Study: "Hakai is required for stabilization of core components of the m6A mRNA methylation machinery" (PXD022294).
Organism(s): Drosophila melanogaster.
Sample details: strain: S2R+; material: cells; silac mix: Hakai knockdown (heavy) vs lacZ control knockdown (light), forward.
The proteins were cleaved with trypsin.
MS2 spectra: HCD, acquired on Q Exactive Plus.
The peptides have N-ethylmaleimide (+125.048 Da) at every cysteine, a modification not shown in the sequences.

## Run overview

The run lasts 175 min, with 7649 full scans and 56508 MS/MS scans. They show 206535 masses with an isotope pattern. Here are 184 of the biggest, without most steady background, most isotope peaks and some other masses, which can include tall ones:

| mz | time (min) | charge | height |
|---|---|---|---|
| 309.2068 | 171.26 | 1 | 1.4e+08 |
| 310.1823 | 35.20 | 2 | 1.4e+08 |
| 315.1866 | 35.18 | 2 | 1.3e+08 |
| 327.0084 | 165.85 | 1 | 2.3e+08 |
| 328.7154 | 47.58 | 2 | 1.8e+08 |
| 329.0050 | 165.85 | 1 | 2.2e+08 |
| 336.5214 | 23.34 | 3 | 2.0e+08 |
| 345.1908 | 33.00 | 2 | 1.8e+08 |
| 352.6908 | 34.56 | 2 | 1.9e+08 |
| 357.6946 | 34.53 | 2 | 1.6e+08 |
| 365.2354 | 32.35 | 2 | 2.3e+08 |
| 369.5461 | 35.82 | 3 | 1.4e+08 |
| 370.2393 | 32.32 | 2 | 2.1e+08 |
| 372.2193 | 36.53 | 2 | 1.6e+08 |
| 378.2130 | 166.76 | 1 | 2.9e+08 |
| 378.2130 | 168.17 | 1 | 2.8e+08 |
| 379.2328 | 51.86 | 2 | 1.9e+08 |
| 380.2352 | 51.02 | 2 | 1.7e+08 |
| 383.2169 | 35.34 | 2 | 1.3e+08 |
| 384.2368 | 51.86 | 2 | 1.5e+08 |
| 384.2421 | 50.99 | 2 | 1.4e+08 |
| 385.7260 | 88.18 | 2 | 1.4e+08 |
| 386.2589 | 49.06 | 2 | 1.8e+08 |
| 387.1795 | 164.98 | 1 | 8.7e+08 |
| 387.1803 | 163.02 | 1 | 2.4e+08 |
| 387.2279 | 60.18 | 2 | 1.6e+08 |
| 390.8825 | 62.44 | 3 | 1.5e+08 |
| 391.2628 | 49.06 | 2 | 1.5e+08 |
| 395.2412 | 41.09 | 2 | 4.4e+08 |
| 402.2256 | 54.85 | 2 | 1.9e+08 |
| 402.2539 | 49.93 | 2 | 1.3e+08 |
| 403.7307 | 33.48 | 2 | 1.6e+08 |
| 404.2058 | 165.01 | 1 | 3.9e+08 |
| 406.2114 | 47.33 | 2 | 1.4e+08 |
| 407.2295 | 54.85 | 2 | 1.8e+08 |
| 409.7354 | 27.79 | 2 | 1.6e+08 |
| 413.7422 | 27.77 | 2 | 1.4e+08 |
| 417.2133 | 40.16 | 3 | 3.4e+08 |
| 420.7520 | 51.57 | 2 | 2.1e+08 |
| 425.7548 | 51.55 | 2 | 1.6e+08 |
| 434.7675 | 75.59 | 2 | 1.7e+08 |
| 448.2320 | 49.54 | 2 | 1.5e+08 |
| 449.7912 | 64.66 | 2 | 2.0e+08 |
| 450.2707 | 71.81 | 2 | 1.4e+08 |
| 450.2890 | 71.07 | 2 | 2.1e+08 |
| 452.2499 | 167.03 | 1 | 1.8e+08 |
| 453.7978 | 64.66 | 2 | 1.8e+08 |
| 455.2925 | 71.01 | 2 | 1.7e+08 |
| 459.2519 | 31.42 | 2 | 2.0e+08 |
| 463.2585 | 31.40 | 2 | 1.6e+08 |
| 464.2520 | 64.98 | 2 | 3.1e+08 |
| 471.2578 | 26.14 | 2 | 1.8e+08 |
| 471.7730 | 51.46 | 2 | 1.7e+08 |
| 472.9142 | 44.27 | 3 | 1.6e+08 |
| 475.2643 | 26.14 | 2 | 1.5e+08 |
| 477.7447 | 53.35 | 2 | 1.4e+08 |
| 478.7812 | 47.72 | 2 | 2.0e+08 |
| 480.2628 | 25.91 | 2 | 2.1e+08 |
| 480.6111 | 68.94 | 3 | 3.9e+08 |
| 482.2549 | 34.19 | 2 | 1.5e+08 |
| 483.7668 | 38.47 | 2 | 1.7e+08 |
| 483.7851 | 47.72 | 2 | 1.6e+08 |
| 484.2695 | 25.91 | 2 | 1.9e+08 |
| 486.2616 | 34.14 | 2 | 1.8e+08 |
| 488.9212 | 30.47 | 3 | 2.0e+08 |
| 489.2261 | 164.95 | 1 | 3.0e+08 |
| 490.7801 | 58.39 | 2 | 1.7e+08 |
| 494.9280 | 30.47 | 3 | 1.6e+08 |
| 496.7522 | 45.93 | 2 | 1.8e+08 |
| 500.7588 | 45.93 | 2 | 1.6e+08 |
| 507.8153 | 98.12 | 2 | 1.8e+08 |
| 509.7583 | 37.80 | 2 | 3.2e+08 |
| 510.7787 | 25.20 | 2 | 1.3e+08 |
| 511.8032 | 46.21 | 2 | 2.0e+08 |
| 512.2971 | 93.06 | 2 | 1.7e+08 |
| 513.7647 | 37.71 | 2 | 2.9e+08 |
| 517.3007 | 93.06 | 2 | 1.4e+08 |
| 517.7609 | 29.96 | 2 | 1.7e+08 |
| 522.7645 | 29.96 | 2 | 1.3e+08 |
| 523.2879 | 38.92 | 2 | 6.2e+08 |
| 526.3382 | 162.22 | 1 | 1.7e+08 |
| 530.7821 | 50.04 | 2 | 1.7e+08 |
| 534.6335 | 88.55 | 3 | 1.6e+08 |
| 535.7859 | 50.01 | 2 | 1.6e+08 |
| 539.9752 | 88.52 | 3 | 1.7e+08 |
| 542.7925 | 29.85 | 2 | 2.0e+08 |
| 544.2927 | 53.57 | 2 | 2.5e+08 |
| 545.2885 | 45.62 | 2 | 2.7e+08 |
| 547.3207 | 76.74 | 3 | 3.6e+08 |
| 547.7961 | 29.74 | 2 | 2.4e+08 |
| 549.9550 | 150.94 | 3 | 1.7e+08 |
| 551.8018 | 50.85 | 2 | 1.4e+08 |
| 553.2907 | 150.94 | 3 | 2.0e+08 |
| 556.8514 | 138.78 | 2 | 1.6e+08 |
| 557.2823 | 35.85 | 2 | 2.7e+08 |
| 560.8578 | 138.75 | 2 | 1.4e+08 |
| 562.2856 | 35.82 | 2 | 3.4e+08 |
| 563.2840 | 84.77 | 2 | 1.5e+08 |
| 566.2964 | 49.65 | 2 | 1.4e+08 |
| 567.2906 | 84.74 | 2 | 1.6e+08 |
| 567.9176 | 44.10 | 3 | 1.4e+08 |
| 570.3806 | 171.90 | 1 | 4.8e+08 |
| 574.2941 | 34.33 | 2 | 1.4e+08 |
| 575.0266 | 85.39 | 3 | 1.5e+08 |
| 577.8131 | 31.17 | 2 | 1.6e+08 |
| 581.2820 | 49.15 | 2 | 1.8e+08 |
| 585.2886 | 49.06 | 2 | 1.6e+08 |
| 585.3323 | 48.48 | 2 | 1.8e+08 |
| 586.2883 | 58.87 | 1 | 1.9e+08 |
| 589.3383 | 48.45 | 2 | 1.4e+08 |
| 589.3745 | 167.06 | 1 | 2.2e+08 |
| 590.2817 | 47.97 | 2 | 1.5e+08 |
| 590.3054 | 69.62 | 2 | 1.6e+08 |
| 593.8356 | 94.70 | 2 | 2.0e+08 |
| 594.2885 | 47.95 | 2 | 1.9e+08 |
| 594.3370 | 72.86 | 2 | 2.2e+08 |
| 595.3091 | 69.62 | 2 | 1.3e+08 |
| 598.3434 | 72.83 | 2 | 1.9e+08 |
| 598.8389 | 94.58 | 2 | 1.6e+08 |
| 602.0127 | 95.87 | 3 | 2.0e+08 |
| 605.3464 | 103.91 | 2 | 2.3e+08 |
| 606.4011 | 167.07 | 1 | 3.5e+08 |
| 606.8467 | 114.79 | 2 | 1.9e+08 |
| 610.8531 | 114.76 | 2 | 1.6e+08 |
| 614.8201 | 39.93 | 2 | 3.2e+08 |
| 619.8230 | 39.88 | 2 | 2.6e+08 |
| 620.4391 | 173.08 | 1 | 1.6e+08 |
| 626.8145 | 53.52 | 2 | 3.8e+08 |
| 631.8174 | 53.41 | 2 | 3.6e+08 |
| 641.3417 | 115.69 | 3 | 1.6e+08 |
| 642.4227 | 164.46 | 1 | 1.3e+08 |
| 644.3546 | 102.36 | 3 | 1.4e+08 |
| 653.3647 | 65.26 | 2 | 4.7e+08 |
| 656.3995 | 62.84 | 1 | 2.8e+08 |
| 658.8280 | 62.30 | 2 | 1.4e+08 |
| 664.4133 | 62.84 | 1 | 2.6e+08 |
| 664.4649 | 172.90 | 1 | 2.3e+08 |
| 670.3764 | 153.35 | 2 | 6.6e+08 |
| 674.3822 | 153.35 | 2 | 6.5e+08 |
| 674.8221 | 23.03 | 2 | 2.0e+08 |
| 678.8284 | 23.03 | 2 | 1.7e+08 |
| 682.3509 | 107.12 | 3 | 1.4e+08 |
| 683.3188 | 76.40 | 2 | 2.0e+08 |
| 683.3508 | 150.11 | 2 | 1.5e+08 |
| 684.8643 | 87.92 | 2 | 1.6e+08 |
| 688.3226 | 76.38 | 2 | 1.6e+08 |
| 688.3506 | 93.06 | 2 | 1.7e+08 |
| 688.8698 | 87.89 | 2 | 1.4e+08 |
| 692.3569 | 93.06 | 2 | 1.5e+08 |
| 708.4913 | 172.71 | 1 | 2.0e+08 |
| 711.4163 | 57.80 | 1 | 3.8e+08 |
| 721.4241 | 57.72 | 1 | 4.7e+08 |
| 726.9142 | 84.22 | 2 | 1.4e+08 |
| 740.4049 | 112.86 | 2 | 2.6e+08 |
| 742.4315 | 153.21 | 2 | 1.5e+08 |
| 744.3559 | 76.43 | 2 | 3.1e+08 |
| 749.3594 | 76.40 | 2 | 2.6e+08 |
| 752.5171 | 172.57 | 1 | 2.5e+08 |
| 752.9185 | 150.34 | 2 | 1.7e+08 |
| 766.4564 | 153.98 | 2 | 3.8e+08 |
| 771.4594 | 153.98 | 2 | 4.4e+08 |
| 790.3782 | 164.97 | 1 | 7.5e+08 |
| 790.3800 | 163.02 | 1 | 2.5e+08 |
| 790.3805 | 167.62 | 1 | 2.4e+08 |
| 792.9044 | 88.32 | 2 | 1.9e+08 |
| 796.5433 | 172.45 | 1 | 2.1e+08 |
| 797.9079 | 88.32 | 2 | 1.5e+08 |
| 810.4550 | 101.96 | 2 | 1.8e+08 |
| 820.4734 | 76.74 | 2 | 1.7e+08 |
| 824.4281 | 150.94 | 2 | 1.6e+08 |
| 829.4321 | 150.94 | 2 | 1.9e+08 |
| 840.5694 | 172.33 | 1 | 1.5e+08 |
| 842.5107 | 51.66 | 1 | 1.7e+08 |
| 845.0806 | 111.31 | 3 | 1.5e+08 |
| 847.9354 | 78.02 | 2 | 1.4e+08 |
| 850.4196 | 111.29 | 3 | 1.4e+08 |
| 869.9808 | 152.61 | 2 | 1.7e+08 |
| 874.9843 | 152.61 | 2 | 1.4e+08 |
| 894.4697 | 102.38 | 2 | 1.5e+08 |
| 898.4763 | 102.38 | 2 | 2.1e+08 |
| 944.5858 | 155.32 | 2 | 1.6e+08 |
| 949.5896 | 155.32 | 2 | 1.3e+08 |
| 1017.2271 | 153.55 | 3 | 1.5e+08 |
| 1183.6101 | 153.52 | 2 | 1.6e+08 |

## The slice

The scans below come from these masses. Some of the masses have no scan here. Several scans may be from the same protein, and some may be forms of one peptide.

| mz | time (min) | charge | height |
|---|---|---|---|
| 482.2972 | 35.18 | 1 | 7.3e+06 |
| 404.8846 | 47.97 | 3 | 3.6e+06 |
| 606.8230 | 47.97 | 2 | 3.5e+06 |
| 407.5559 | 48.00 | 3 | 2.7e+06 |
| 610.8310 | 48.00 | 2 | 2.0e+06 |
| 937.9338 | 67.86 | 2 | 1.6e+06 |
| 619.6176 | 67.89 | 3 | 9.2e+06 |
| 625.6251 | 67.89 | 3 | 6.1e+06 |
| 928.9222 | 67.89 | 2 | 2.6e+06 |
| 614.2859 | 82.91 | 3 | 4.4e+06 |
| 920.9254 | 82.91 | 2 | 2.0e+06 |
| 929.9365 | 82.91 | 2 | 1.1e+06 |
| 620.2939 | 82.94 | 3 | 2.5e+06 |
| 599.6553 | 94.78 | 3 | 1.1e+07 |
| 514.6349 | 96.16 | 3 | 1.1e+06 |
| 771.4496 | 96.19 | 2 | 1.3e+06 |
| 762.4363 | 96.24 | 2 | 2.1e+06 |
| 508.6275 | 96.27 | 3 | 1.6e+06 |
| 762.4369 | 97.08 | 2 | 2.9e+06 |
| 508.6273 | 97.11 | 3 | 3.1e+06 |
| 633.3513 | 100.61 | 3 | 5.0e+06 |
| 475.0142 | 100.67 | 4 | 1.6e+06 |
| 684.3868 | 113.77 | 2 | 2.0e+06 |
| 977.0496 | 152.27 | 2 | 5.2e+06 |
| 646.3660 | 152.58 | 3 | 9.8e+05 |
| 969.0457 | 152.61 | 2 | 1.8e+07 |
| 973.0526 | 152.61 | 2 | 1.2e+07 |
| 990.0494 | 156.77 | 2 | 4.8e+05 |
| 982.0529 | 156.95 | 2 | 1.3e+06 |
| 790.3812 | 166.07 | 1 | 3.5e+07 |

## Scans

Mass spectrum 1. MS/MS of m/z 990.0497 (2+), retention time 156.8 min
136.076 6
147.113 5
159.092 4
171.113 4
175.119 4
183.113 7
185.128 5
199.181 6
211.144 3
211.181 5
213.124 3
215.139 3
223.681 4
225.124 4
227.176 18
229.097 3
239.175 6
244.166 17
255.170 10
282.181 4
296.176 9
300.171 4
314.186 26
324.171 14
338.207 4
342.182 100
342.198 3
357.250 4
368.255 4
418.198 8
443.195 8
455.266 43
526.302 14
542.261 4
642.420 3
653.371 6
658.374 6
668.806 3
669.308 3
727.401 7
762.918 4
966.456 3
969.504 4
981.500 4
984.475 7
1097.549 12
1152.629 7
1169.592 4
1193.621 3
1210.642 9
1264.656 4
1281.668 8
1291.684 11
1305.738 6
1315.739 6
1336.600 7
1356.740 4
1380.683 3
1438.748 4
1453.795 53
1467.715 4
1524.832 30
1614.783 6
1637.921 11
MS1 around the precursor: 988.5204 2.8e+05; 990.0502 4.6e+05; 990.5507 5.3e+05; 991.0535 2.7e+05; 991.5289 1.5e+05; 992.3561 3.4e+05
Peptide: (ac)-IWIAPTSSYYLTALIPK (prob. 85%)
Assignments:
136.076  Imm-Y
147.113  y1
159.092  Imm-W
185.128  int IA
199.181  int LI-CO
211.144  int IP
215.139  int LT
227.176  int LI
244.166  y2
282.181  int IAP
300.171  int WI
314.186  a2
324.171  b2-H2O
342.182  b2
357.250  y3
455.266  b3
526.302  b4
642.420  y6
727.401  y13^2
762.918  y14^2
1356.740  y12
1453.795  y13
1524.832  y14
1637.921  y15

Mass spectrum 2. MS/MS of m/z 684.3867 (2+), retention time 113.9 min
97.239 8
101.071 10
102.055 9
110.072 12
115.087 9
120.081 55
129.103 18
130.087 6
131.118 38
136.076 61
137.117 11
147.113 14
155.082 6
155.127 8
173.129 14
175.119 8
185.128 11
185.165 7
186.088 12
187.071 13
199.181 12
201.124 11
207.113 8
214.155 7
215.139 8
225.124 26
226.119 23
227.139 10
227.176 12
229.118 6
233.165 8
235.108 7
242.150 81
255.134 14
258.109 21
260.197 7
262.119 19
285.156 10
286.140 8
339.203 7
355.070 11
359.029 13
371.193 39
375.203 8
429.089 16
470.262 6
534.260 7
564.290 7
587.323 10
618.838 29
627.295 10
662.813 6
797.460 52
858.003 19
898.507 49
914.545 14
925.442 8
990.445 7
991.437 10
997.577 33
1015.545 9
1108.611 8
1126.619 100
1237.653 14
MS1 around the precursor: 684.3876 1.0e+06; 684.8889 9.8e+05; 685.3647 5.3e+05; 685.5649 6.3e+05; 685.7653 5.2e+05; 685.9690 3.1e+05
Peptide: IQEVTPICVLK (prob. 99%)
Assignments:
101.071  Imm-Q
102.055  Imm-E
129.103  y1-H2O
130.087  y1-NH3
147.113  y1
173.129  int VT-CO
201.124  int VT
214.155  a2
225.124  b2-NH3
229.118  int EV
242.150  b2
258.109  int QE
260.197  y2
371.193  b3
470.262  b4
587.323  y4
618.838  y10-H2O^2
797.460  y6
898.507  y7
997.577  y8
1108.611  y9-H2O
1126.619  y9
1237.653  y10-NH3

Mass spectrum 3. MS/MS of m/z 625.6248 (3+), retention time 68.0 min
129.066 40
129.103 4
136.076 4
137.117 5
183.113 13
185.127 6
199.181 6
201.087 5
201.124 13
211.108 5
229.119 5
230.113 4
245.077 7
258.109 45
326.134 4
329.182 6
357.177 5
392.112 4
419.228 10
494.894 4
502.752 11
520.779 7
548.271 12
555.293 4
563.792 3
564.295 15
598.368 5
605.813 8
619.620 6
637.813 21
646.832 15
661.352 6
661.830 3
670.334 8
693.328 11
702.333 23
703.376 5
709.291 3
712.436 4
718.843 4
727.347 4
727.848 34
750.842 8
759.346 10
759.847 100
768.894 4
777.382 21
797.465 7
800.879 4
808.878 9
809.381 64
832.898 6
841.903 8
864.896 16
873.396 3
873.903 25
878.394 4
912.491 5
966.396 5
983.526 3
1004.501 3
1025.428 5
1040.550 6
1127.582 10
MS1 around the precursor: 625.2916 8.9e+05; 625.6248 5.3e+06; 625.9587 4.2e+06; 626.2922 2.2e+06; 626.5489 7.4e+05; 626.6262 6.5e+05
Peptide: GAEVDEM(ox)SGADK(+8)LESFR(+10) (prob. 99%)
Assignments:
129.066  b2
185.127  y1
201.087  int AE
201.124  int EV-CO
211.108  int EV-H2O
229.119  int EV
230.113  a3
245.077  int DE
258.109  b3
329.182  a4
357.177  b4
392.112  int DEM(ox)
419.228  y3
520.779  y9^2
548.271  y4
555.293  y10-H2O^2
564.295  y10^2
605.813  y11-CH4SO^2
619.620  precursor-H2O^3
637.813  y11^2
661.352  y5
670.334  y12-CH4SO^2
693.328  y12-H2O^2
702.333  y12^2
727.848  y13-CH4SO^2
750.842  y13-H2O^2
759.847  y13^2
777.382  y14-CH4SO^2
797.465  y6
809.381  y14^2
841.903  y15-CH4SO^2
864.896  y15-H2O^2
873.903  y15^2
912.491  y7
983.526  y8
1040.550  y9
1127.582  y10

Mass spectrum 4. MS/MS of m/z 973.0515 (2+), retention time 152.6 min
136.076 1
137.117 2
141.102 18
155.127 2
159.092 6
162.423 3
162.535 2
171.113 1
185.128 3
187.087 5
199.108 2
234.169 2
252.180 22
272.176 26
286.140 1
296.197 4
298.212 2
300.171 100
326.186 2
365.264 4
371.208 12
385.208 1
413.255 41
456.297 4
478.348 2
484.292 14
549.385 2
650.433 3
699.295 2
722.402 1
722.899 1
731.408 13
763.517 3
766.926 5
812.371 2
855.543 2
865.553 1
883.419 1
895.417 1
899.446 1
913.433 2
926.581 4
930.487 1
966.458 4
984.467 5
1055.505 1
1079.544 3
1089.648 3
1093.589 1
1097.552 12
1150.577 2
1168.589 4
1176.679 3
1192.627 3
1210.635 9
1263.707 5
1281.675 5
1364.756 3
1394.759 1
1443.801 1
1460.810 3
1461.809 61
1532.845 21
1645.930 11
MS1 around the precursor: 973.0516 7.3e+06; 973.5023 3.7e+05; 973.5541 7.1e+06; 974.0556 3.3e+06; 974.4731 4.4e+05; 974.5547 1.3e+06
Peptide: IWIAPTSSYYLTALIPK(+8) (prob. 99%)
Assignments:
136.076  Imm-Y
137.117  y1-H2O
155.127  y1
159.092  Imm-W
171.113  int PT-CO
185.128  int IA
199.108  int PT
234.169  y2-H2O
252.180  y2
272.176  a2
286.140  int PTS
298.212  int ALI
300.171  b2
365.264  y3
371.208  int WIA
413.255  b3
456.297  a4
478.348  y4
484.292  b4
549.385  y5
650.433  y6
699.295  int PTSSYY
722.402  y13-H2O^2
722.899  y13-NH3^2
731.408  y13^2
763.517  y7
766.926  y14^2
926.581  y8
1089.648  y9
1176.679  y10
1263.707  y11
1364.756  y12
1443.801  y13-H2O
1461.809  y13
1532.845  y14
1645.930  y15

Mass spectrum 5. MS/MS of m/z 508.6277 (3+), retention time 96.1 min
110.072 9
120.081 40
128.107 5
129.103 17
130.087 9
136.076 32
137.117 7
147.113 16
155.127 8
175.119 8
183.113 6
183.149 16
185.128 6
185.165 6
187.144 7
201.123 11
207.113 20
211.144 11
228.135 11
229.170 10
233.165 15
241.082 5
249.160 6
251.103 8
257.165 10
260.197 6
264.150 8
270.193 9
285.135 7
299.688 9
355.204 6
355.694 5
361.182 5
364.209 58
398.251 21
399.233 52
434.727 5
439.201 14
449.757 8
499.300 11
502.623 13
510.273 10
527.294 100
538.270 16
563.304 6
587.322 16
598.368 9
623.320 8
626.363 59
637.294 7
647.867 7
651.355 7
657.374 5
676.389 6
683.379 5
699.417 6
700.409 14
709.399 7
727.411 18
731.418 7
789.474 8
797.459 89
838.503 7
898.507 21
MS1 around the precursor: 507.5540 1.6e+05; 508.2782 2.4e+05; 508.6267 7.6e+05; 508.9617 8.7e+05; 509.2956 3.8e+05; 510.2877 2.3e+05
Relative to scan 2, this peptide measures about 156.10 Da heavier. Recurring here: scan 2's y1, y2, y4, y6 and y7. Shifted by that mass: scan 2's b2 to 398.251 (b3 here), b3 to 527.294 (b4 here), b4 to 626.363 (b5 here).
Peptide: RIQEVTPICVLK (prob. 99%)
Assignments:
129.103  y1-H2O
130.087  y1-NH3
147.113  y1
183.113  int VT-H2O
183.149  int PI-CO
201.123  int VT
211.144  int PI
260.197  y2
264.150  b4^2
270.193  b2
355.204  b6-H2O^2
355.694  b6-NH3^2
364.209  b6^2
398.251  b3
399.233  y6^2
439.201  int PIC
449.757  y7^2
499.300  a4
502.623  precursor-H2O^3
510.273  b4-NH3
527.294  b4
538.270  int PICV
587.322  y4
598.368  a5
626.363  b5
651.355  int PICVL
683.379  y5-NH3
699.417  a6
700.409  y5
709.399  b6-H2O
727.411  b6
797.459  y6
898.507  y7

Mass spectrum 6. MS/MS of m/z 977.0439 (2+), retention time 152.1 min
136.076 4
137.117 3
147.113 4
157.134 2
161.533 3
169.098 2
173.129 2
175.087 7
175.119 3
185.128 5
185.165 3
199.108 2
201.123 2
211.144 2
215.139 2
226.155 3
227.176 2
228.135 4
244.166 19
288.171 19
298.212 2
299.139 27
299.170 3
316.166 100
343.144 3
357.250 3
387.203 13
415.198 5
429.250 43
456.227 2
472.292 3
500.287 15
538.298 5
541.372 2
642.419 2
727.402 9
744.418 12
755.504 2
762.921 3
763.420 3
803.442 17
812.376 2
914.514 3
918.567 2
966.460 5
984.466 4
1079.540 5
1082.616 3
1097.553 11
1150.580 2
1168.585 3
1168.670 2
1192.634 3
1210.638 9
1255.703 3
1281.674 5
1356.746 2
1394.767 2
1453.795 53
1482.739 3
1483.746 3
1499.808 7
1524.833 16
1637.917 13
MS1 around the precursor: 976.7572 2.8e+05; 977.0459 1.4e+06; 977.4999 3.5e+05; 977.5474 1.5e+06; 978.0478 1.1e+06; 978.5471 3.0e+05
Against scan 1, this peptide measures about 26.01 Da lighter. Recurring here: scan 1's y3, y6, y12, y13, y13^2, y14, y14^2 and y15. Moved by the same mass: that scan's b2 to 316.166, b3 to 429.250, b4 to 500.287.
Peptide: IW(ox)IAPTSSYYLTALIPK (prob. 75%)
Assignments:
136.076  Imm-Y
147.113  y1
157.134  int IA-CO
169.098  int AP
185.128  int IA
199.108  int PT
211.144  int IP
215.139  int LT
226.155  y2-H2O
227.176  int LI
244.166  y2
288.171  a2
298.212  int ALI
316.166  b2
357.250  y3
387.203  int W(ox)IA
429.250  b3
472.292  a4
500.287  b4
541.372  y5
642.419  y6
727.402  y13^2
755.504  y7
762.921  y14^2
763.420  y14^2+i
918.567  y8
1168.670  y10
1255.703  y11
1356.746  y12
1453.795  y13
1483.746  b13
1524.833  y14
1637.917  y15

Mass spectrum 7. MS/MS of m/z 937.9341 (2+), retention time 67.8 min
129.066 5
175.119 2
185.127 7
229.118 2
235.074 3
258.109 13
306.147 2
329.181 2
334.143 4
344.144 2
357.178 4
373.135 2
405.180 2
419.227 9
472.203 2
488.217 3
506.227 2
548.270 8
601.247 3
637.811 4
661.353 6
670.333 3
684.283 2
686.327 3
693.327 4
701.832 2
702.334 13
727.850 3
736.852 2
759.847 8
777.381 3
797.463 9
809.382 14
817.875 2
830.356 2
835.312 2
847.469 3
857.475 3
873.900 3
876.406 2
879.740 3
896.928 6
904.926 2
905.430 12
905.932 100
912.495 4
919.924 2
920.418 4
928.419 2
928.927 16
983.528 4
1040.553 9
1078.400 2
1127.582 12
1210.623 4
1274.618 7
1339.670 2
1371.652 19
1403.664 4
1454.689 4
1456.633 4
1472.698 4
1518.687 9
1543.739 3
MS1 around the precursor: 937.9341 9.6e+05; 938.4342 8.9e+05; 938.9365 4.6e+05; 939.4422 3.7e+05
Same neutral mass as scan 3, in a different charge state and at about the same time. The peaks in common include that scan's y8, y9, y10, y11^2, y12^2, y13^2, y14^2 and y15^2.
Peptide: GAEVDEM(ox)SGADK(+8)LESFR(+10) (prob. 99%)
Assignments:
129.066  b2
185.127  y1
229.118  int EV
235.074  int M(ox)S
258.109  b3
329.181  a4
344.144  int EVD
357.178  b4
419.227  y3
472.203  b5
548.270  y4
601.247  b6
637.811  y11^2
661.353  y5
670.333  y12-CH4SO^2
684.283  b7-CH4SO
693.327  y12-H2O^2
702.334  y12^2
727.850  y13-CH4SO^2
759.847  y13^2
777.381  y14-CH4SO^2
797.463  y6
809.382  y14^2
835.312  b8
873.900  y15^2
905.932  precursor-CH4SO^2
912.495  y7
928.927  precursor-H2O^2
983.528  y8
1040.553  y9
1078.400  b11
1127.582  y10
1210.623  y11-CH4SO
1274.618  y11
1339.670  y12-CH4SO
1403.664  y12
1454.689  y13-CH4SO
1456.633  b14
1518.687  y13

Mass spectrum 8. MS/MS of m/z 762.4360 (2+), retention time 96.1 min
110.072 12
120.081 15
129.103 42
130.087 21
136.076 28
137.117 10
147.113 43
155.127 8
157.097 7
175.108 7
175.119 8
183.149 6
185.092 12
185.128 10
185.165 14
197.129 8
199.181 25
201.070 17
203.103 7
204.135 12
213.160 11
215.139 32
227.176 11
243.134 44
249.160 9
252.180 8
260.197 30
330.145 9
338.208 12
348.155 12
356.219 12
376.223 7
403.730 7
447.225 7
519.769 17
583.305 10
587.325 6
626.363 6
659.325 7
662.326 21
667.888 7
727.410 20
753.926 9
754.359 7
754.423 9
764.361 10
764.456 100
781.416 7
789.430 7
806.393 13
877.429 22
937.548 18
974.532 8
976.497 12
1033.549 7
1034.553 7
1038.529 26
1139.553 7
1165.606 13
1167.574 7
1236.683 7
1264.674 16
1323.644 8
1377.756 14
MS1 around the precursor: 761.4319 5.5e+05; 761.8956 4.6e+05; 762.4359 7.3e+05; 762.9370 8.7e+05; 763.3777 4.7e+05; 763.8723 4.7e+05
The same neutral mass as scan 5, in a different charge state and at about the same time. The peaks in common include that scan's b5, b6, y1, y2 and y4.
Peptide: RIQEVTPICVLK (prob. 99%)
Assignments:
129.103  y1-H2O
130.087  y1-NH3
147.113  y1
252.180  b2-H2O
260.197  y2
403.730  b7-H2O^2
583.305  b9^2
587.325  y4
626.363  b5
727.410  b6
753.926  precursor-NH3^2
754.423  precursor-NH3^2+i
937.548  b8
1165.606  b9
1236.683  a10
1264.674  b10
1377.756  b11

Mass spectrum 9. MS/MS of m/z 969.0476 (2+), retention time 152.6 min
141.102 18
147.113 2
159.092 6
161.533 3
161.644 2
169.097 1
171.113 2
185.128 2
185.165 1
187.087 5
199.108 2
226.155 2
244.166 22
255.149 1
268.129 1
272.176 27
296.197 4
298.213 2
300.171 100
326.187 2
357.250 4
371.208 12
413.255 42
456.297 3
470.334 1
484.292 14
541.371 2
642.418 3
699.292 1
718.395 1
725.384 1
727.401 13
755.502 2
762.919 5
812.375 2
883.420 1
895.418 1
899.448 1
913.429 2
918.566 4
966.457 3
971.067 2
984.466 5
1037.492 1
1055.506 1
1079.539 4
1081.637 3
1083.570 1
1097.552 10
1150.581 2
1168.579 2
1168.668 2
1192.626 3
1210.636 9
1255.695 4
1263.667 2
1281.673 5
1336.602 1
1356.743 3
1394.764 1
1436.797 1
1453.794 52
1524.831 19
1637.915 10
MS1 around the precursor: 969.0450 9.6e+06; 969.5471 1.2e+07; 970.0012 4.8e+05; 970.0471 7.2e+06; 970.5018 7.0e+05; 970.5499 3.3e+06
Relative to scan 4, the neutral mass is about 8.01 Da lighter. The peaks in common include that scan's b2, b3 and b4. Moved by the same mass: that scan's y2 to 244.166, y3 to 357.250, y4 to 470.334, y5 to 541.371, y6 to 642.418.
Peptide: IWIAPTSSYYLTALIPK (prob. 99%)
Assignments:
141.102  int AP-CO
147.113  y1
159.092  Imm-W
169.097  int AP
171.113  int PT-CO
185.128  int IA
199.108  int PT
226.155  y2-H2O
244.166  y2
272.176  a2
298.213  int ALI
300.171  b2
357.250  y3
371.208  int WIA
413.255  b3
456.297  a4
470.334  y4
484.292  b4
541.371  y5
642.418  y6
718.395  y13-H2O^2
727.401  y13^2
755.502  y7
762.919  y14^2
918.566  y8
1081.637  y9
1168.668  y10
1255.695  y11
1356.743  y12
1453.794  y13
1524.831  y14
1637.915  y15

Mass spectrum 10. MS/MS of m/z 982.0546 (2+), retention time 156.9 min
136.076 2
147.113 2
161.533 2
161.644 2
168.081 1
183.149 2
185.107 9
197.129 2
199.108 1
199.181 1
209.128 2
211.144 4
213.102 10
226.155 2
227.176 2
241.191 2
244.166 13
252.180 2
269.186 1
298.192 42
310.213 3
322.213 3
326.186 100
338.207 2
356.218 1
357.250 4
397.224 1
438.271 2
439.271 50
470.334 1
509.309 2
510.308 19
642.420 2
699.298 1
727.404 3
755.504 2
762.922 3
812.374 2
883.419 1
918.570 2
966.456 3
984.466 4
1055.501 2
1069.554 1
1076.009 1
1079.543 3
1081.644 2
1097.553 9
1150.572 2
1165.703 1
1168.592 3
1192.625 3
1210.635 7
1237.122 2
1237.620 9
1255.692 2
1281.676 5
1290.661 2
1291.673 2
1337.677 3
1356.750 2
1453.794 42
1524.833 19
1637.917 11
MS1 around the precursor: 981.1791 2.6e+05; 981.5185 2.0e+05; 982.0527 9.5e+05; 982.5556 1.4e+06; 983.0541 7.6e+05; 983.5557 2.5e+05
Against scan 9, this peptide measures about 26.01 Da heavier. Recurring here: scan 9's y8, y11, y12, y13, y13^2, y14, y14^2 and y15. Moved by the same mass: scan 9's b2 to 326.186, b3 to 439.271, b4 to 510.308.
Peptide: (+26)-IWIAPTSSYYLTALIPK (prob. 90%)
Assignments:
136.076  Imm-Y
147.113  y1
183.149  int IP-CO
199.108  int PT
199.181  int LI-CO
211.144  int IP
226.155  y2-H2O
227.176  int LI
244.166  y2
298.192  a2
326.186  b2
357.250  y3
439.271  b3
470.334  y4
510.308  b4
642.420  y6
699.298  int PTSSYY
727.404  y13^2
755.504  y7
762.922  y14^2
918.570  y8
1255.692  y11
1356.750  y12
1453.794  y13
1524.833  y14
1637.917  y15

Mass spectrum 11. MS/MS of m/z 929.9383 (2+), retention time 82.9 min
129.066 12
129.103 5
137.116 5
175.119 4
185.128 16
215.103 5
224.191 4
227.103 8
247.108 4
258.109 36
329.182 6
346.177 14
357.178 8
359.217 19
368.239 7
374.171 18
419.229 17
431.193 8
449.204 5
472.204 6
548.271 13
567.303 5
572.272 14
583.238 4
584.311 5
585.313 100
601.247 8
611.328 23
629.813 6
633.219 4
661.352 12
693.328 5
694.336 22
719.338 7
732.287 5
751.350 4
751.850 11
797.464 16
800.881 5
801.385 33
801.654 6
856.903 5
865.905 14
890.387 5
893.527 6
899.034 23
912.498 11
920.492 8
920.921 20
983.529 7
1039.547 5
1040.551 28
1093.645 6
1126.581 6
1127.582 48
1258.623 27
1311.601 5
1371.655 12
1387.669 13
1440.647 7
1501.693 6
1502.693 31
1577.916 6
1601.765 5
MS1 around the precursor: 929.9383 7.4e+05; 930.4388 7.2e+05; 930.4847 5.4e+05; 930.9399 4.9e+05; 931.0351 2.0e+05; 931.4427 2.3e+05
Relative to scan 3, the neutral mass is about 15.99 Da lighter. Recurring here: that scan's y3, y4, y5, y6, y7, y8, y9 and y10. Moved by the same mass, divided by the ion's charge: that scan's y11^2 to 629.813, y12^2 to 694.336, y13^2 to 751.850, y14^2 to 801.385, y15^2 to 865.905.
Peptide: GAEVDEMSGADK(+8)LESFR(+10) (prob. 99%)
Assignments:
129.066  b2
185.128  y1
215.103  int VD
258.109  b3
329.182  a4
357.178  b4
419.229  y3
472.204  b5
548.271  y4
583.238  b6-H2O
601.247  b6
629.813  y11^2
661.352  y5
694.336  y12^2
732.287  b7
751.850  y13^2
797.464  y6
801.385  y14^2
856.903  y15-H2O^2
865.905  y15^2
912.498  y7
920.921  precursor-H2O^2
983.529  y8
1040.551  y9
1127.582  y10
1258.623  y11
1311.601  b13
1387.669  y12
1440.647  b14
1502.693  y13
1601.765  y14

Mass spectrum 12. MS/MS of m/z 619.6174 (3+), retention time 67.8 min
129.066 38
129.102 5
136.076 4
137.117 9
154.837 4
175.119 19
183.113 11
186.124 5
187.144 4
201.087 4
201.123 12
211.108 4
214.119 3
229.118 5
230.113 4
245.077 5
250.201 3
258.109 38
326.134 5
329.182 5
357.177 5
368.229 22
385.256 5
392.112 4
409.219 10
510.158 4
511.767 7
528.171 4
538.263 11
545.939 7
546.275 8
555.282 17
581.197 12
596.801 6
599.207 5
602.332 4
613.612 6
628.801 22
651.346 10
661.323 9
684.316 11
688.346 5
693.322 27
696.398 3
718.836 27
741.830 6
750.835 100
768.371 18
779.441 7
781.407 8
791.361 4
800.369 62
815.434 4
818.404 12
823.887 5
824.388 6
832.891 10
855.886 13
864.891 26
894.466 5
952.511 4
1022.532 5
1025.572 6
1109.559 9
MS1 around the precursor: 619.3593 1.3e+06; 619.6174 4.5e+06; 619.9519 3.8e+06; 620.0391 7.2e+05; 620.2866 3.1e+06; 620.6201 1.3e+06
Relative to scan 3, the neutral mass is about 18.02 Da lighter. The peaks in common include that scan's b2, b3 and b4. Moved by the same mass, divided by the ion's charge: that scan's y6 to 779.441, y7 to 894.466, y9 to 1022.532, y9^2 to 511.767, y10 to 1109.559.
Peptide: GAEVDEM(ox)SGADKLESFR (prob. 99%)
Assignments:
129.066  b2
175.119  y1
201.087  int AE
201.123  int EV-CO
211.108  int EV-H2O
229.118  int EV
230.113  a3
245.077  int DE
258.109  b3
329.182  a4
357.177  b4
392.112  int DEM(ox)
409.219  y3
511.767  y9^2
538.263  y4
546.275  y10-H2O^2
555.282  y10^2
596.801  y11-CH4SO^2
613.612  precursor-H2O^3
628.801  y11^2
651.346  y5
661.323  y12-CH4SO^2
684.316  y12-H2O^2
693.322  y12^2
718.836  y13-CH4SO^2
741.830  y13-H2O^2
750.835  y13^2
768.371  y14-CH4SO^2
779.441  y6
791.361  y14-H2O^2
800.369  y14^2
832.891  y15-CH4SO^2
855.886  y15-H2O^2
864.891  y15^2
894.466  y7
1022.532  y9
1109.559  y10

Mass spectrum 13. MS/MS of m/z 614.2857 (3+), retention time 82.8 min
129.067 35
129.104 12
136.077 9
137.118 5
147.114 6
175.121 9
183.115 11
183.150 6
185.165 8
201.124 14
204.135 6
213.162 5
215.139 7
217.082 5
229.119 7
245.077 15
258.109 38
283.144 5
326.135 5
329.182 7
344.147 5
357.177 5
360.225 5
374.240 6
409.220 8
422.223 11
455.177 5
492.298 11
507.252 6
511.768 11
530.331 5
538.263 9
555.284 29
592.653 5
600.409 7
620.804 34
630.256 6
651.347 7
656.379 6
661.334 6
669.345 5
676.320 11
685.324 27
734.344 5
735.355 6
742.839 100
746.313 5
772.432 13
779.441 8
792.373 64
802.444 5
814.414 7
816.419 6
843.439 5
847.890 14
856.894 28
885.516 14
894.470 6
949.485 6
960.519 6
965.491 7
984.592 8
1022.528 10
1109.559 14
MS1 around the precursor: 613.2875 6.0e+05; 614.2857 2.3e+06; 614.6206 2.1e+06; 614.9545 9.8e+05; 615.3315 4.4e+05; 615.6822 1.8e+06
Compared with scan 12, this peptide measures about 16.00 Da lighter. Recurring here: that scan's y4, y5, y6, y7, y9, y9^2, y10 and y10^2. Moved by the same mass, divided by the ion's charge: that scan's y11^2 to 620.804, y12^2 to 685.324, y13^2 to 742.839, y14^2 to 792.373, y15^2 to 856.894.
Peptide: GAEVDEMSGADKLESFR (prob. 99%)
Assignments:
129.067  b2
175.121  y1
201.124  int EV-CO
217.082  int ES
229.119  int EV
245.077  int DE
258.109  b3
326.135  int EVD-H2O
329.182  a4
344.147  int EVD
357.177  b4
409.220  y3
511.768  y9^2
538.263  y4
555.284  y10^2
620.804  y11^2
651.347  y5
676.320  y12-H2O^2
685.324  y12^2
742.839  y13^2
779.441  y6
792.373  y14^2
847.890  y15-H2O^2
856.894  y15^2
894.470  y7
1022.528  y9
1109.559  y10

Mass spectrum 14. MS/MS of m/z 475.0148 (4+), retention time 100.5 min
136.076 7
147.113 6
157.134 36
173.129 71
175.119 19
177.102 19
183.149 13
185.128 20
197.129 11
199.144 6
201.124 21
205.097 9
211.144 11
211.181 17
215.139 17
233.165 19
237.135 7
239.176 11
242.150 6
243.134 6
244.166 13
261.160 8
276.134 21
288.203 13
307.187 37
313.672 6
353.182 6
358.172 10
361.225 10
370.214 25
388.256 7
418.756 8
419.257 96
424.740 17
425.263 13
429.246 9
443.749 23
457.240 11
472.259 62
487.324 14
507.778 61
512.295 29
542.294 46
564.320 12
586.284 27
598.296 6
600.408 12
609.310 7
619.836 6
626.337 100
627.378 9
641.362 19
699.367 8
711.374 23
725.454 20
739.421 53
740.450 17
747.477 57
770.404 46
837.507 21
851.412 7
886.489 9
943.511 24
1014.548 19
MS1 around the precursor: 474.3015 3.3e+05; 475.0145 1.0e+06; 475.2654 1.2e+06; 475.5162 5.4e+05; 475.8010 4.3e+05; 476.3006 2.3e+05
Peptide: AIKNDVEIAGFINSHIR (prob. 99%)
Assignments:
157.134  a2
175.119  y1
177.102  int GF-CO
185.128  b2
205.097  int GF
215.139  int EI-CO
233.165  int FI-CO
242.150  int IAG
243.134  int EI
261.160  int FI
276.134  int AGF
288.203  y2
313.672  y5^2
358.172  int KND
370.214  y6^2
425.263  y3
443.749  y7^2
457.240  int KNDV
472.259  y8^2
507.778  y9^2
512.295  y4
542.294  b5
564.320  y10^2
609.310  y5-NH3
619.836  y11-H2O^2
626.337  y5
641.362  b6
739.421  y6
770.404  b7
886.489  y7
943.511  y8
1014.548  y9
Apparently also in the isolation window: SIFIVLQK/2 at m/z 474.30, with y1 147.113, b2 201.124, y3 388.256, y4 487.324, y5 600.408, y6 747.477

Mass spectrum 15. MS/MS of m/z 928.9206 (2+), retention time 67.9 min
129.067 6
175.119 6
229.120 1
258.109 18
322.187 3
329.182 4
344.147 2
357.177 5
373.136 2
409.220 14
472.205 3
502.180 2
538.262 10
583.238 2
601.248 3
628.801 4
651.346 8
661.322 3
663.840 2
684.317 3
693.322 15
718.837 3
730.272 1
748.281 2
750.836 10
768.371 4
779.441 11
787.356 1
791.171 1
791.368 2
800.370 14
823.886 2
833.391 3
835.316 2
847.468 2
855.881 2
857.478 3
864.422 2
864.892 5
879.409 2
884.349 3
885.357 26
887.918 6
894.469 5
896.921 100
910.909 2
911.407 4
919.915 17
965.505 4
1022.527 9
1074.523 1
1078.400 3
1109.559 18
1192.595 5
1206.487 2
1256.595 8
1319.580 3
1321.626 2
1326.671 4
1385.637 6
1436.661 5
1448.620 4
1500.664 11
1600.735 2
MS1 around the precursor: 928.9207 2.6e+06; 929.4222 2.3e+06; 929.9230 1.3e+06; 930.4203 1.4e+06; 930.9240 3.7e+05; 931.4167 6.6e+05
The same neutral mass as scan 12, in a different charge state and at about the same time. Shared peaks include scan 12's y7, y9, y10, y11^2, y12^2, y13^2, y14^2 and y15^2.
Peptide: GAEVDEM(ox)SGADKLESFR (prob. 99%)
Assignments:
129.067  b2
175.119  y1
229.120  int EV
258.109  b3
322.187  y2
329.182  a4
344.147  int EVD
357.177  b4
409.220  y3
472.205  b5
538.262  y4
583.238  b6-H2O
601.248  b6
628.801  y11^2
651.346  y5
661.322  y12-CH4SO^2
684.317  y12-H2O^2
693.322  y12^2
718.837  y13-CH4SO^2
730.272  b7-H2O
748.281  b7
750.836  y13^2
768.371  y14-CH4SO^2
779.441  y6
791.368  y14-H2O^2
800.370  y14^2
835.316  b8
855.881  y15-H2O^2
864.892  y15^2
894.469  y7
896.921  precursor-CH4SO^2
919.915  precursor-H2O^2
965.505  y8
1022.527  y9
1078.400  b11
1109.559  y10
1192.595  y11-CH4SO
1206.487  b12
1256.595  y11
1319.580  b13
1385.637  y12
1436.661  y13-CH4SO
1448.620  b14
1500.664  y13

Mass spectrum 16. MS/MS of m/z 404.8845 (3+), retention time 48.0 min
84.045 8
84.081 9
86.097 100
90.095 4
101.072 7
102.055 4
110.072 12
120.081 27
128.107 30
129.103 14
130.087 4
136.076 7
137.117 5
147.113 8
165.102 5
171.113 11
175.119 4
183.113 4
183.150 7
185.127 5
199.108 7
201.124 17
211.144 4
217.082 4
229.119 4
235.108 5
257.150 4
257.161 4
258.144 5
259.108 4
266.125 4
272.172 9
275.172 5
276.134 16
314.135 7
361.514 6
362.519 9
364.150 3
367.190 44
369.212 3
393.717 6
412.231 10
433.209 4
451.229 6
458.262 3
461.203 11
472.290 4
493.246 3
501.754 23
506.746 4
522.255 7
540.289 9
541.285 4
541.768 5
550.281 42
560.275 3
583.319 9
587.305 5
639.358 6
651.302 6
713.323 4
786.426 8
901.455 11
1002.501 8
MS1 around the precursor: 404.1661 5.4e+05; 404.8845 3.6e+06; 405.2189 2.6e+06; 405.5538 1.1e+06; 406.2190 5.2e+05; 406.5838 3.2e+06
Peptide: LPTDFVQHQK (prob. 99%)
Assignments:
84.045  Imm-Q-NH3
84.081  Imm-K-NH3
86.097  Imm-L/I
101.072  Imm-Q
110.072  Imm-H
120.081  Imm-F
129.103  y1-H2O
130.087  y1-NH3
147.113  y1
171.113  int PT-CO
183.150  a2
199.108  int PT
211.144  b2
217.082  int TD
257.161  y2-H2O
258.144  y2-NH3
266.125  int QH
275.172  y2
314.135  int PTD
364.150  int TDF
367.190  y9^3
393.717  y6^2
412.231  y3
451.229  y7^2
461.203  int PTDF
493.246  y8-NH3^2
501.754  y8^2
540.289  y4
541.768  y9-NH3^2
550.281  y9^2
560.275  int PTDFV
639.358  y5
786.426  y6
901.455  y7
1002.501  y8

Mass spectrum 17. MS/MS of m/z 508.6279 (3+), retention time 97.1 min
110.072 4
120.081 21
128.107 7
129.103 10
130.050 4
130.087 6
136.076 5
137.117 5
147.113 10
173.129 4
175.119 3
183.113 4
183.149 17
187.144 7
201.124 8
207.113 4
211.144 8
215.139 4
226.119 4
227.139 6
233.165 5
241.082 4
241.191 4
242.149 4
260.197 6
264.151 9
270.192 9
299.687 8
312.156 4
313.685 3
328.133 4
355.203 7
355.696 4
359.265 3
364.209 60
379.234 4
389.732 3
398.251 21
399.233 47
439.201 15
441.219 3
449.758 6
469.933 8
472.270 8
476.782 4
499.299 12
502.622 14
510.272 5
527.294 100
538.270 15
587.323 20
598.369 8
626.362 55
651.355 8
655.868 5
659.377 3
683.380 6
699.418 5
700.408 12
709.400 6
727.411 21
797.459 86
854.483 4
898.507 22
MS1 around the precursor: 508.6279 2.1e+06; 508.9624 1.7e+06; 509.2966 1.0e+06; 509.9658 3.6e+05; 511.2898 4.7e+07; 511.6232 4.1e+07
The same precursor as scan 5. Shared peaks include that scan's y1, y2, y4, y5, y6, y6^2, y7 and y7^2.
Peptide: RIQEVTPICVLK (prob. 99%)
Assignments:
129.103  y1-H2O
130.087  y1-NH3
147.113  y1
173.129  int VT-CO
183.113  int VT-H2O
183.149  int PI-CO
201.124  int VT
211.144  int PI
242.149  int IQ
260.197  y2
264.151  b4^2
270.192  b2
313.685  b5^2
328.133  int CV
355.203  b6-H2O^2
355.696  b6-NH3^2
359.265  y3
364.209  b6^2
398.251  b3
399.233  y6^2
439.201  int PIC
441.219  int ICV
449.758  y7^2
499.299  a4
502.622  precursor-H2O^3
510.272  b4-NH3
527.294  b4
538.270  int PICV
587.323  y4
598.369  a5
626.362  b5
651.355  int PICVL
683.380  y5-NH3
699.418  a6
700.408  y5
709.400  b6-H2O
727.411  b6
797.459  y6
898.507  y7

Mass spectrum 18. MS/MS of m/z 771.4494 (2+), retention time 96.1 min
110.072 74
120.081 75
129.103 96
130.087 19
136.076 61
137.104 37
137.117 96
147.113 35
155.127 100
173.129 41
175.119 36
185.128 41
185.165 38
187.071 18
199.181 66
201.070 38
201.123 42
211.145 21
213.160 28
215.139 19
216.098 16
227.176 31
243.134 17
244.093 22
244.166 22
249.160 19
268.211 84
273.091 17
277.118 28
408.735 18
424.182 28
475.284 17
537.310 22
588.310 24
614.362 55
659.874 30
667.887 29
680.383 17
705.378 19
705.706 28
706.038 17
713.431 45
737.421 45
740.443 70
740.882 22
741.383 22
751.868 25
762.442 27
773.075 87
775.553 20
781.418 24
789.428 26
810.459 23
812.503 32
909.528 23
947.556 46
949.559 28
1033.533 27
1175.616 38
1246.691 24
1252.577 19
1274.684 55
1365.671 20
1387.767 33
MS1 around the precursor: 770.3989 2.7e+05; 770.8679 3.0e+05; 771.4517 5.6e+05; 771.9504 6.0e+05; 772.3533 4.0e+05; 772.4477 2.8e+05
Peptide: R(+10)IQEVTPICVLK(+8) (prob. 99%)
Assignments:
137.117  y1-H2O
155.127  y1
268.211  y2
408.735  b7-H2O^2
588.310  b9^2
737.421  b6
762.442  precursor-H2O^2
947.556  b8
1175.616  b9
1246.691  a10
1274.684  b10
1387.767  b11

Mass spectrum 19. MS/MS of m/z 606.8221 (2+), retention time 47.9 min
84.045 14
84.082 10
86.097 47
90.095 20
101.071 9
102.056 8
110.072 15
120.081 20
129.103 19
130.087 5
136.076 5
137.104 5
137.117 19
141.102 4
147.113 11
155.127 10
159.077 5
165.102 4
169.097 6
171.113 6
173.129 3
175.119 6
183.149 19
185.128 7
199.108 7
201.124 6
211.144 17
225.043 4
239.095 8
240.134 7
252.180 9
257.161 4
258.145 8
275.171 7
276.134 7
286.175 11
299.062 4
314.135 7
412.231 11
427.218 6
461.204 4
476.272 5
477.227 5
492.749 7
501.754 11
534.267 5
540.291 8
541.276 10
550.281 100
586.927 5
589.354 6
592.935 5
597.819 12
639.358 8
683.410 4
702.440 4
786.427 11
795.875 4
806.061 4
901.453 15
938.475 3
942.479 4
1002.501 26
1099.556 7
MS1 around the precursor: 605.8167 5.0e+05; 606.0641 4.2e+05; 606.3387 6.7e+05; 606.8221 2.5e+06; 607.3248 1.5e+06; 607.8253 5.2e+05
Same neutral mass as scan 16, in a different charge state and at about the same time. Shared peaks include that scan's y3, y4, y5, y6, y7, y8, y8^2 and y9^2.
Peptide: LPTDFVQHQK (prob. 99%)
Assignments:
84.045  Imm-Q-NH3
84.082  Imm-K-NH3
86.097  Imm-L/I
101.071  Imm-Q
110.072  Imm-H
120.081  Imm-F
129.103  y1-H2O
130.087  y1-NH3
147.113  y1
171.113  int PT-CO
183.149  a2
199.108  int PT
211.144  b2
257.161  y2-H2O
258.145  y2-NH3
275.171  y2
314.135  int PTD
412.231  y3
427.218  b4
461.204  int PTDF
492.749  y8-H2O^2
501.754  y8^2
540.291  y4
541.276  y9-H2O^2
550.281  y9^2
597.819  precursor-H2O^2
639.358  y5
786.427  y6
901.453  y7
938.475  b8
1002.501  y8
1099.556  y9

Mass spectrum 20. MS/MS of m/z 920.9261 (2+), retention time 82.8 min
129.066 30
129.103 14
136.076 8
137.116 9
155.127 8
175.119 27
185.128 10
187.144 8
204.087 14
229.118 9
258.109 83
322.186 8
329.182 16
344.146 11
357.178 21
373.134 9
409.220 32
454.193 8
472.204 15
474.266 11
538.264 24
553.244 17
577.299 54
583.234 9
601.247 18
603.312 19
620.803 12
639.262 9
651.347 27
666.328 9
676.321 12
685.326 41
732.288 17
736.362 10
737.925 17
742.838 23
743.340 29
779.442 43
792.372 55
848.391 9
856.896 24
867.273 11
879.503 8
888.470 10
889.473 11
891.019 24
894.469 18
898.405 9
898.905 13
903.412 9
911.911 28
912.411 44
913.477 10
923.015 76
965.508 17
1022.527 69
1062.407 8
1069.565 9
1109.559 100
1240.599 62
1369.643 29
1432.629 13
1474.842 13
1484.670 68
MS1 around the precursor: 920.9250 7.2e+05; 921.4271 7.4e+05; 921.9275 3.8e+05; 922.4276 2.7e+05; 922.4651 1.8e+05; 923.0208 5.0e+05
Same neutral mass as scan 13, in a different charge state and at about the same time. Shared peaks include that scan's y7, y9, y10, y11^2, y12^2, y13^2, y14^2 and y15^2.
Peptide: GAEVDEMSGADKLESFR (prob. 99%)
Assignments:
129.066  b2
175.119  y1
229.118  int EV
258.109  b3
322.186  y2
329.182  a4
344.146  int EVD
357.178  b4
409.220  y3
454.193  b5-H2O
472.204  b5
538.264  y4
583.234  b6-H2O
601.247  b6
620.803  y11^2
651.347  y5
676.321  y12-H2O^2
685.326  y12^2
732.288  b7
742.838  y13^2
743.340  y13^2+i
779.442  y6
792.372  y14^2
856.896  y15^2
894.469  y7
911.911  precursor-H2O^2
912.411  precursor-NH3^2
965.508  y8
1022.527  y9
1062.407  b11
1109.559  y10
1240.599  y11
1369.643  y12
1432.629  b14
1484.670  y13

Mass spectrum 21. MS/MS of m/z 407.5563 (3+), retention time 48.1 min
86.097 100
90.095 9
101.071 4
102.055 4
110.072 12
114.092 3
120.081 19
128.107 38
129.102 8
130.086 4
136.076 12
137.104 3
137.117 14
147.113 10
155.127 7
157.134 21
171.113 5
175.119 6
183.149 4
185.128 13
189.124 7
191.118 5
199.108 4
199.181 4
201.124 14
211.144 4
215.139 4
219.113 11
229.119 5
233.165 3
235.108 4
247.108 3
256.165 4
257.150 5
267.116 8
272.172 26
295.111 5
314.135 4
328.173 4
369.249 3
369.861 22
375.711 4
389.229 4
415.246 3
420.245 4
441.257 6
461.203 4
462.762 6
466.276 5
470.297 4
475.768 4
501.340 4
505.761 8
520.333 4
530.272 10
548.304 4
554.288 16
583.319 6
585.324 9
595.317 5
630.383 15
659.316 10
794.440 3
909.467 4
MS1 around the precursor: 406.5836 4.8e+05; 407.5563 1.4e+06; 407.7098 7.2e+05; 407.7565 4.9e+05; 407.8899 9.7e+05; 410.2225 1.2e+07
Against scan 16, this peptide measures about 8.02 Da heavier. The peaks in common include that scan's b2. Shifted by that mass: scan 16's y1 to 155.127, y3 to 420.245, y4 to 548.304, y6 to 794.440, y7 to 909.467.
Peptide: LPTDFVQHQK(+8) (prob. 95%)
Assignments:
86.097  Imm-L/I
101.071  Imm-Q
110.072  Imm-H
120.081  Imm-F
137.117  y1-H2O
155.127  y1
183.149  a2
211.144  b2
314.135  int PTD
369.861  y9^3
420.245  y3
461.203  int PTDF
505.761  y8^2
548.304  y4
554.288  y9^2
794.440  y6
909.467  y7

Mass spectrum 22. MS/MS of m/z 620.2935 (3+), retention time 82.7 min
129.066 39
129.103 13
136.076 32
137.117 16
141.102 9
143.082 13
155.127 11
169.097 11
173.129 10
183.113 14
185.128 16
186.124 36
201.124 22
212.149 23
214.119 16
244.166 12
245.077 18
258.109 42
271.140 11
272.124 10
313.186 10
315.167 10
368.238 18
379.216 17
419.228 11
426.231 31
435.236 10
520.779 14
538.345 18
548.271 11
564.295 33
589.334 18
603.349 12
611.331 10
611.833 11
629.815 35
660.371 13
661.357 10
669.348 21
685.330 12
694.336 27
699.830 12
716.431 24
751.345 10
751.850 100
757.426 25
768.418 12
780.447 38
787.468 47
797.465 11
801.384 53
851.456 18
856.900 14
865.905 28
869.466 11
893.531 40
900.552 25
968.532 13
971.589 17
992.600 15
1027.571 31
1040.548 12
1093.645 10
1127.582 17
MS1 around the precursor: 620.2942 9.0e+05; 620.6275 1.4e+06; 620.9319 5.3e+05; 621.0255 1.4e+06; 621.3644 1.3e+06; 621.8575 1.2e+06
Same neutral mass as scan 11, in a different charge state and at about the same time. The peaks in common include scan 11's y6, y9, y10, y11^2, y12^2, y13^2, y14^2 and y15^2.
Peptide: GAEVDEMSGADK(+8)LESFR(+10) (prob. 99%)
Assignments:
129.066  b2
185.128  y1
245.077  int DE
258.109  b3
315.167  y2-NH3
419.228  y3
520.779  y9^2
548.271  y4
564.295  y10^2
629.815  y11^2
661.357  y5
685.330  y12-H2O^2
694.336  y12^2
751.850  y13^2
797.465  y6
801.384  y14^2
856.900  y15-H2O^2
865.905  y15^2
1040.548  y9
1127.582  y10

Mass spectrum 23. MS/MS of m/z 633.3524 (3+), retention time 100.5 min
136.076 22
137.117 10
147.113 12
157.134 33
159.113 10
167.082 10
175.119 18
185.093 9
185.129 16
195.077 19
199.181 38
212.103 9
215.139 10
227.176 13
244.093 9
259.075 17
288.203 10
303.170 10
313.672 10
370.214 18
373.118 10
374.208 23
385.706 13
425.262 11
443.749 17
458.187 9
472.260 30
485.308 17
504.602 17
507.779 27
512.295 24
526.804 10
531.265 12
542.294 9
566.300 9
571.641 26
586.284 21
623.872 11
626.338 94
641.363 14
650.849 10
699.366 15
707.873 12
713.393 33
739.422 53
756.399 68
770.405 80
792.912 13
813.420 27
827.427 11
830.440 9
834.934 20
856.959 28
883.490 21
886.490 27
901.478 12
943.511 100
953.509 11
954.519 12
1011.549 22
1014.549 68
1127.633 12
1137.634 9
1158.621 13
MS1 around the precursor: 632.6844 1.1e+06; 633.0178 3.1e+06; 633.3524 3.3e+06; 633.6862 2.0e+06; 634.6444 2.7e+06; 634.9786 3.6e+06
Peptide: AIKNDVEIAGFINSHIR selected as M+1 (prob. 99%)
Assignments:
157.134  a2
175.119  y1
185.129  b2
288.203  y2
313.672  y5^2
370.214  y6^2
385.706  b7^2
425.262  y3
443.749  y7^2
458.187  int NDVE
472.260  y8^2
507.779  y9^2
512.295  y4
542.294  b5
571.641  y15^3
626.338  y5
641.363  b6
739.422  y6
770.405  b7
792.912  y14^2
856.959  y15^2
883.490  b8
886.490  y7
943.511  y8
954.519  b9
1011.549  b10
1014.549  y9
1127.633  y10
1158.621  b11

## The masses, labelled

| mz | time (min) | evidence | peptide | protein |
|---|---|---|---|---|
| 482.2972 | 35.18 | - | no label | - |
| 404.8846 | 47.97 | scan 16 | LPTDFVQHQK | ApepP |
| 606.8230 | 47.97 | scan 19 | LPTDFVQHQK | ApepP |
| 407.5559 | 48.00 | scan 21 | LPTDFVQHQK(+8) | ApepP |
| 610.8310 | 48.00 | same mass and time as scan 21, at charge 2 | LPTDFVQHQK(+8) | ApepP |
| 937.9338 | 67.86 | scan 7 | GAEVDEM(ox)SGADK(+8)LESFR(+10) | ApepP |
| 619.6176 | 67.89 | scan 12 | GAEVDEM(ox)SGADKLESFR | ApepP |
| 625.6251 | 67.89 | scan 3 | GAEVDEM(ox)SGADK(+8)LESFR(+10) | ApepP |
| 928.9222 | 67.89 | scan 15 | GAEVDEM(ox)SGADKLESFR | ApepP |
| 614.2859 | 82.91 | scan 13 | GAEVDEMSGADKLESFR | ApepP |
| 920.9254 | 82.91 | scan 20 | GAEVDEMSGADKLESFR | ApepP |
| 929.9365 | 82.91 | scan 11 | GAEVDEMSGADK(+8)LESFR(+10) | ApepP |
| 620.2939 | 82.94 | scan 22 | GAEVDEMSGADK(+8)LESFR(+10) | ApepP |
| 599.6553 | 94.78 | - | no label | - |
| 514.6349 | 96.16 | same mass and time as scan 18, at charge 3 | R(+10)IQEVTPICVLK(+8) | ApepP |
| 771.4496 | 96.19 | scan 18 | R(+10)IQEVTPICVLK(+8) | ApepP |
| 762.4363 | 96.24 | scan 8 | RIQEVTPICVLK | ApepP |
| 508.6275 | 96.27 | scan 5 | RIQEVTPICVLK | ApepP |
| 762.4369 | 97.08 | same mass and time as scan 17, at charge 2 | RIQEVTPICVLK | ApepP |
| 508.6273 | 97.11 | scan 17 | RIQEVTPICVLK | ApepP |
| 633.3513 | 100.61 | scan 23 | AIKNDVEIAGFINSHIR selected as M+1 | ApepP |
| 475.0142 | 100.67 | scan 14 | AIKNDVEIAGFINSHIR | ApepP |
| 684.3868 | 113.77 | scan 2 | IQEVTPICVLK | ApepP |
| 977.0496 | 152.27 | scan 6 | IW(ox)IAPTSSYYLTALIPK (uncertain) | ApepP, if the peptide is right |
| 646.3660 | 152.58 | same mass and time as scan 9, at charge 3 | IWIAPTSSYYLTALIPK | ApepP |
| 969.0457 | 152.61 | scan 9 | IWIAPTSSYYLTALIPK | ApepP |
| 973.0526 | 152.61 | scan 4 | IWIAPTSSYYLTALIPK(+8) | ApepP |
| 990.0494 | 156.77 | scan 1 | (ac)-IWIAPTSSYYLTALIPK | ApepP |
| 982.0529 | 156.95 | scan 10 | (+26)-IWIAPTSSYYLTALIPK | ApepP |
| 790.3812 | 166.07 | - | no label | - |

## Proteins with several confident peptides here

- Scans 1, 2, 3, 4, 5, 7, 8, 9, 10, 11, 12, 13, 14, 15, 16, 17, 18, 19, 20, 21, 22 and 23: 6 peptides of Xaa-Pro aminopeptidase ApepP (ApepP, Q9VJG0). These scans cover residues 243-252, 281-297, 300-328 and 347-363 of its 613 residues. Scan 6 may belong here too.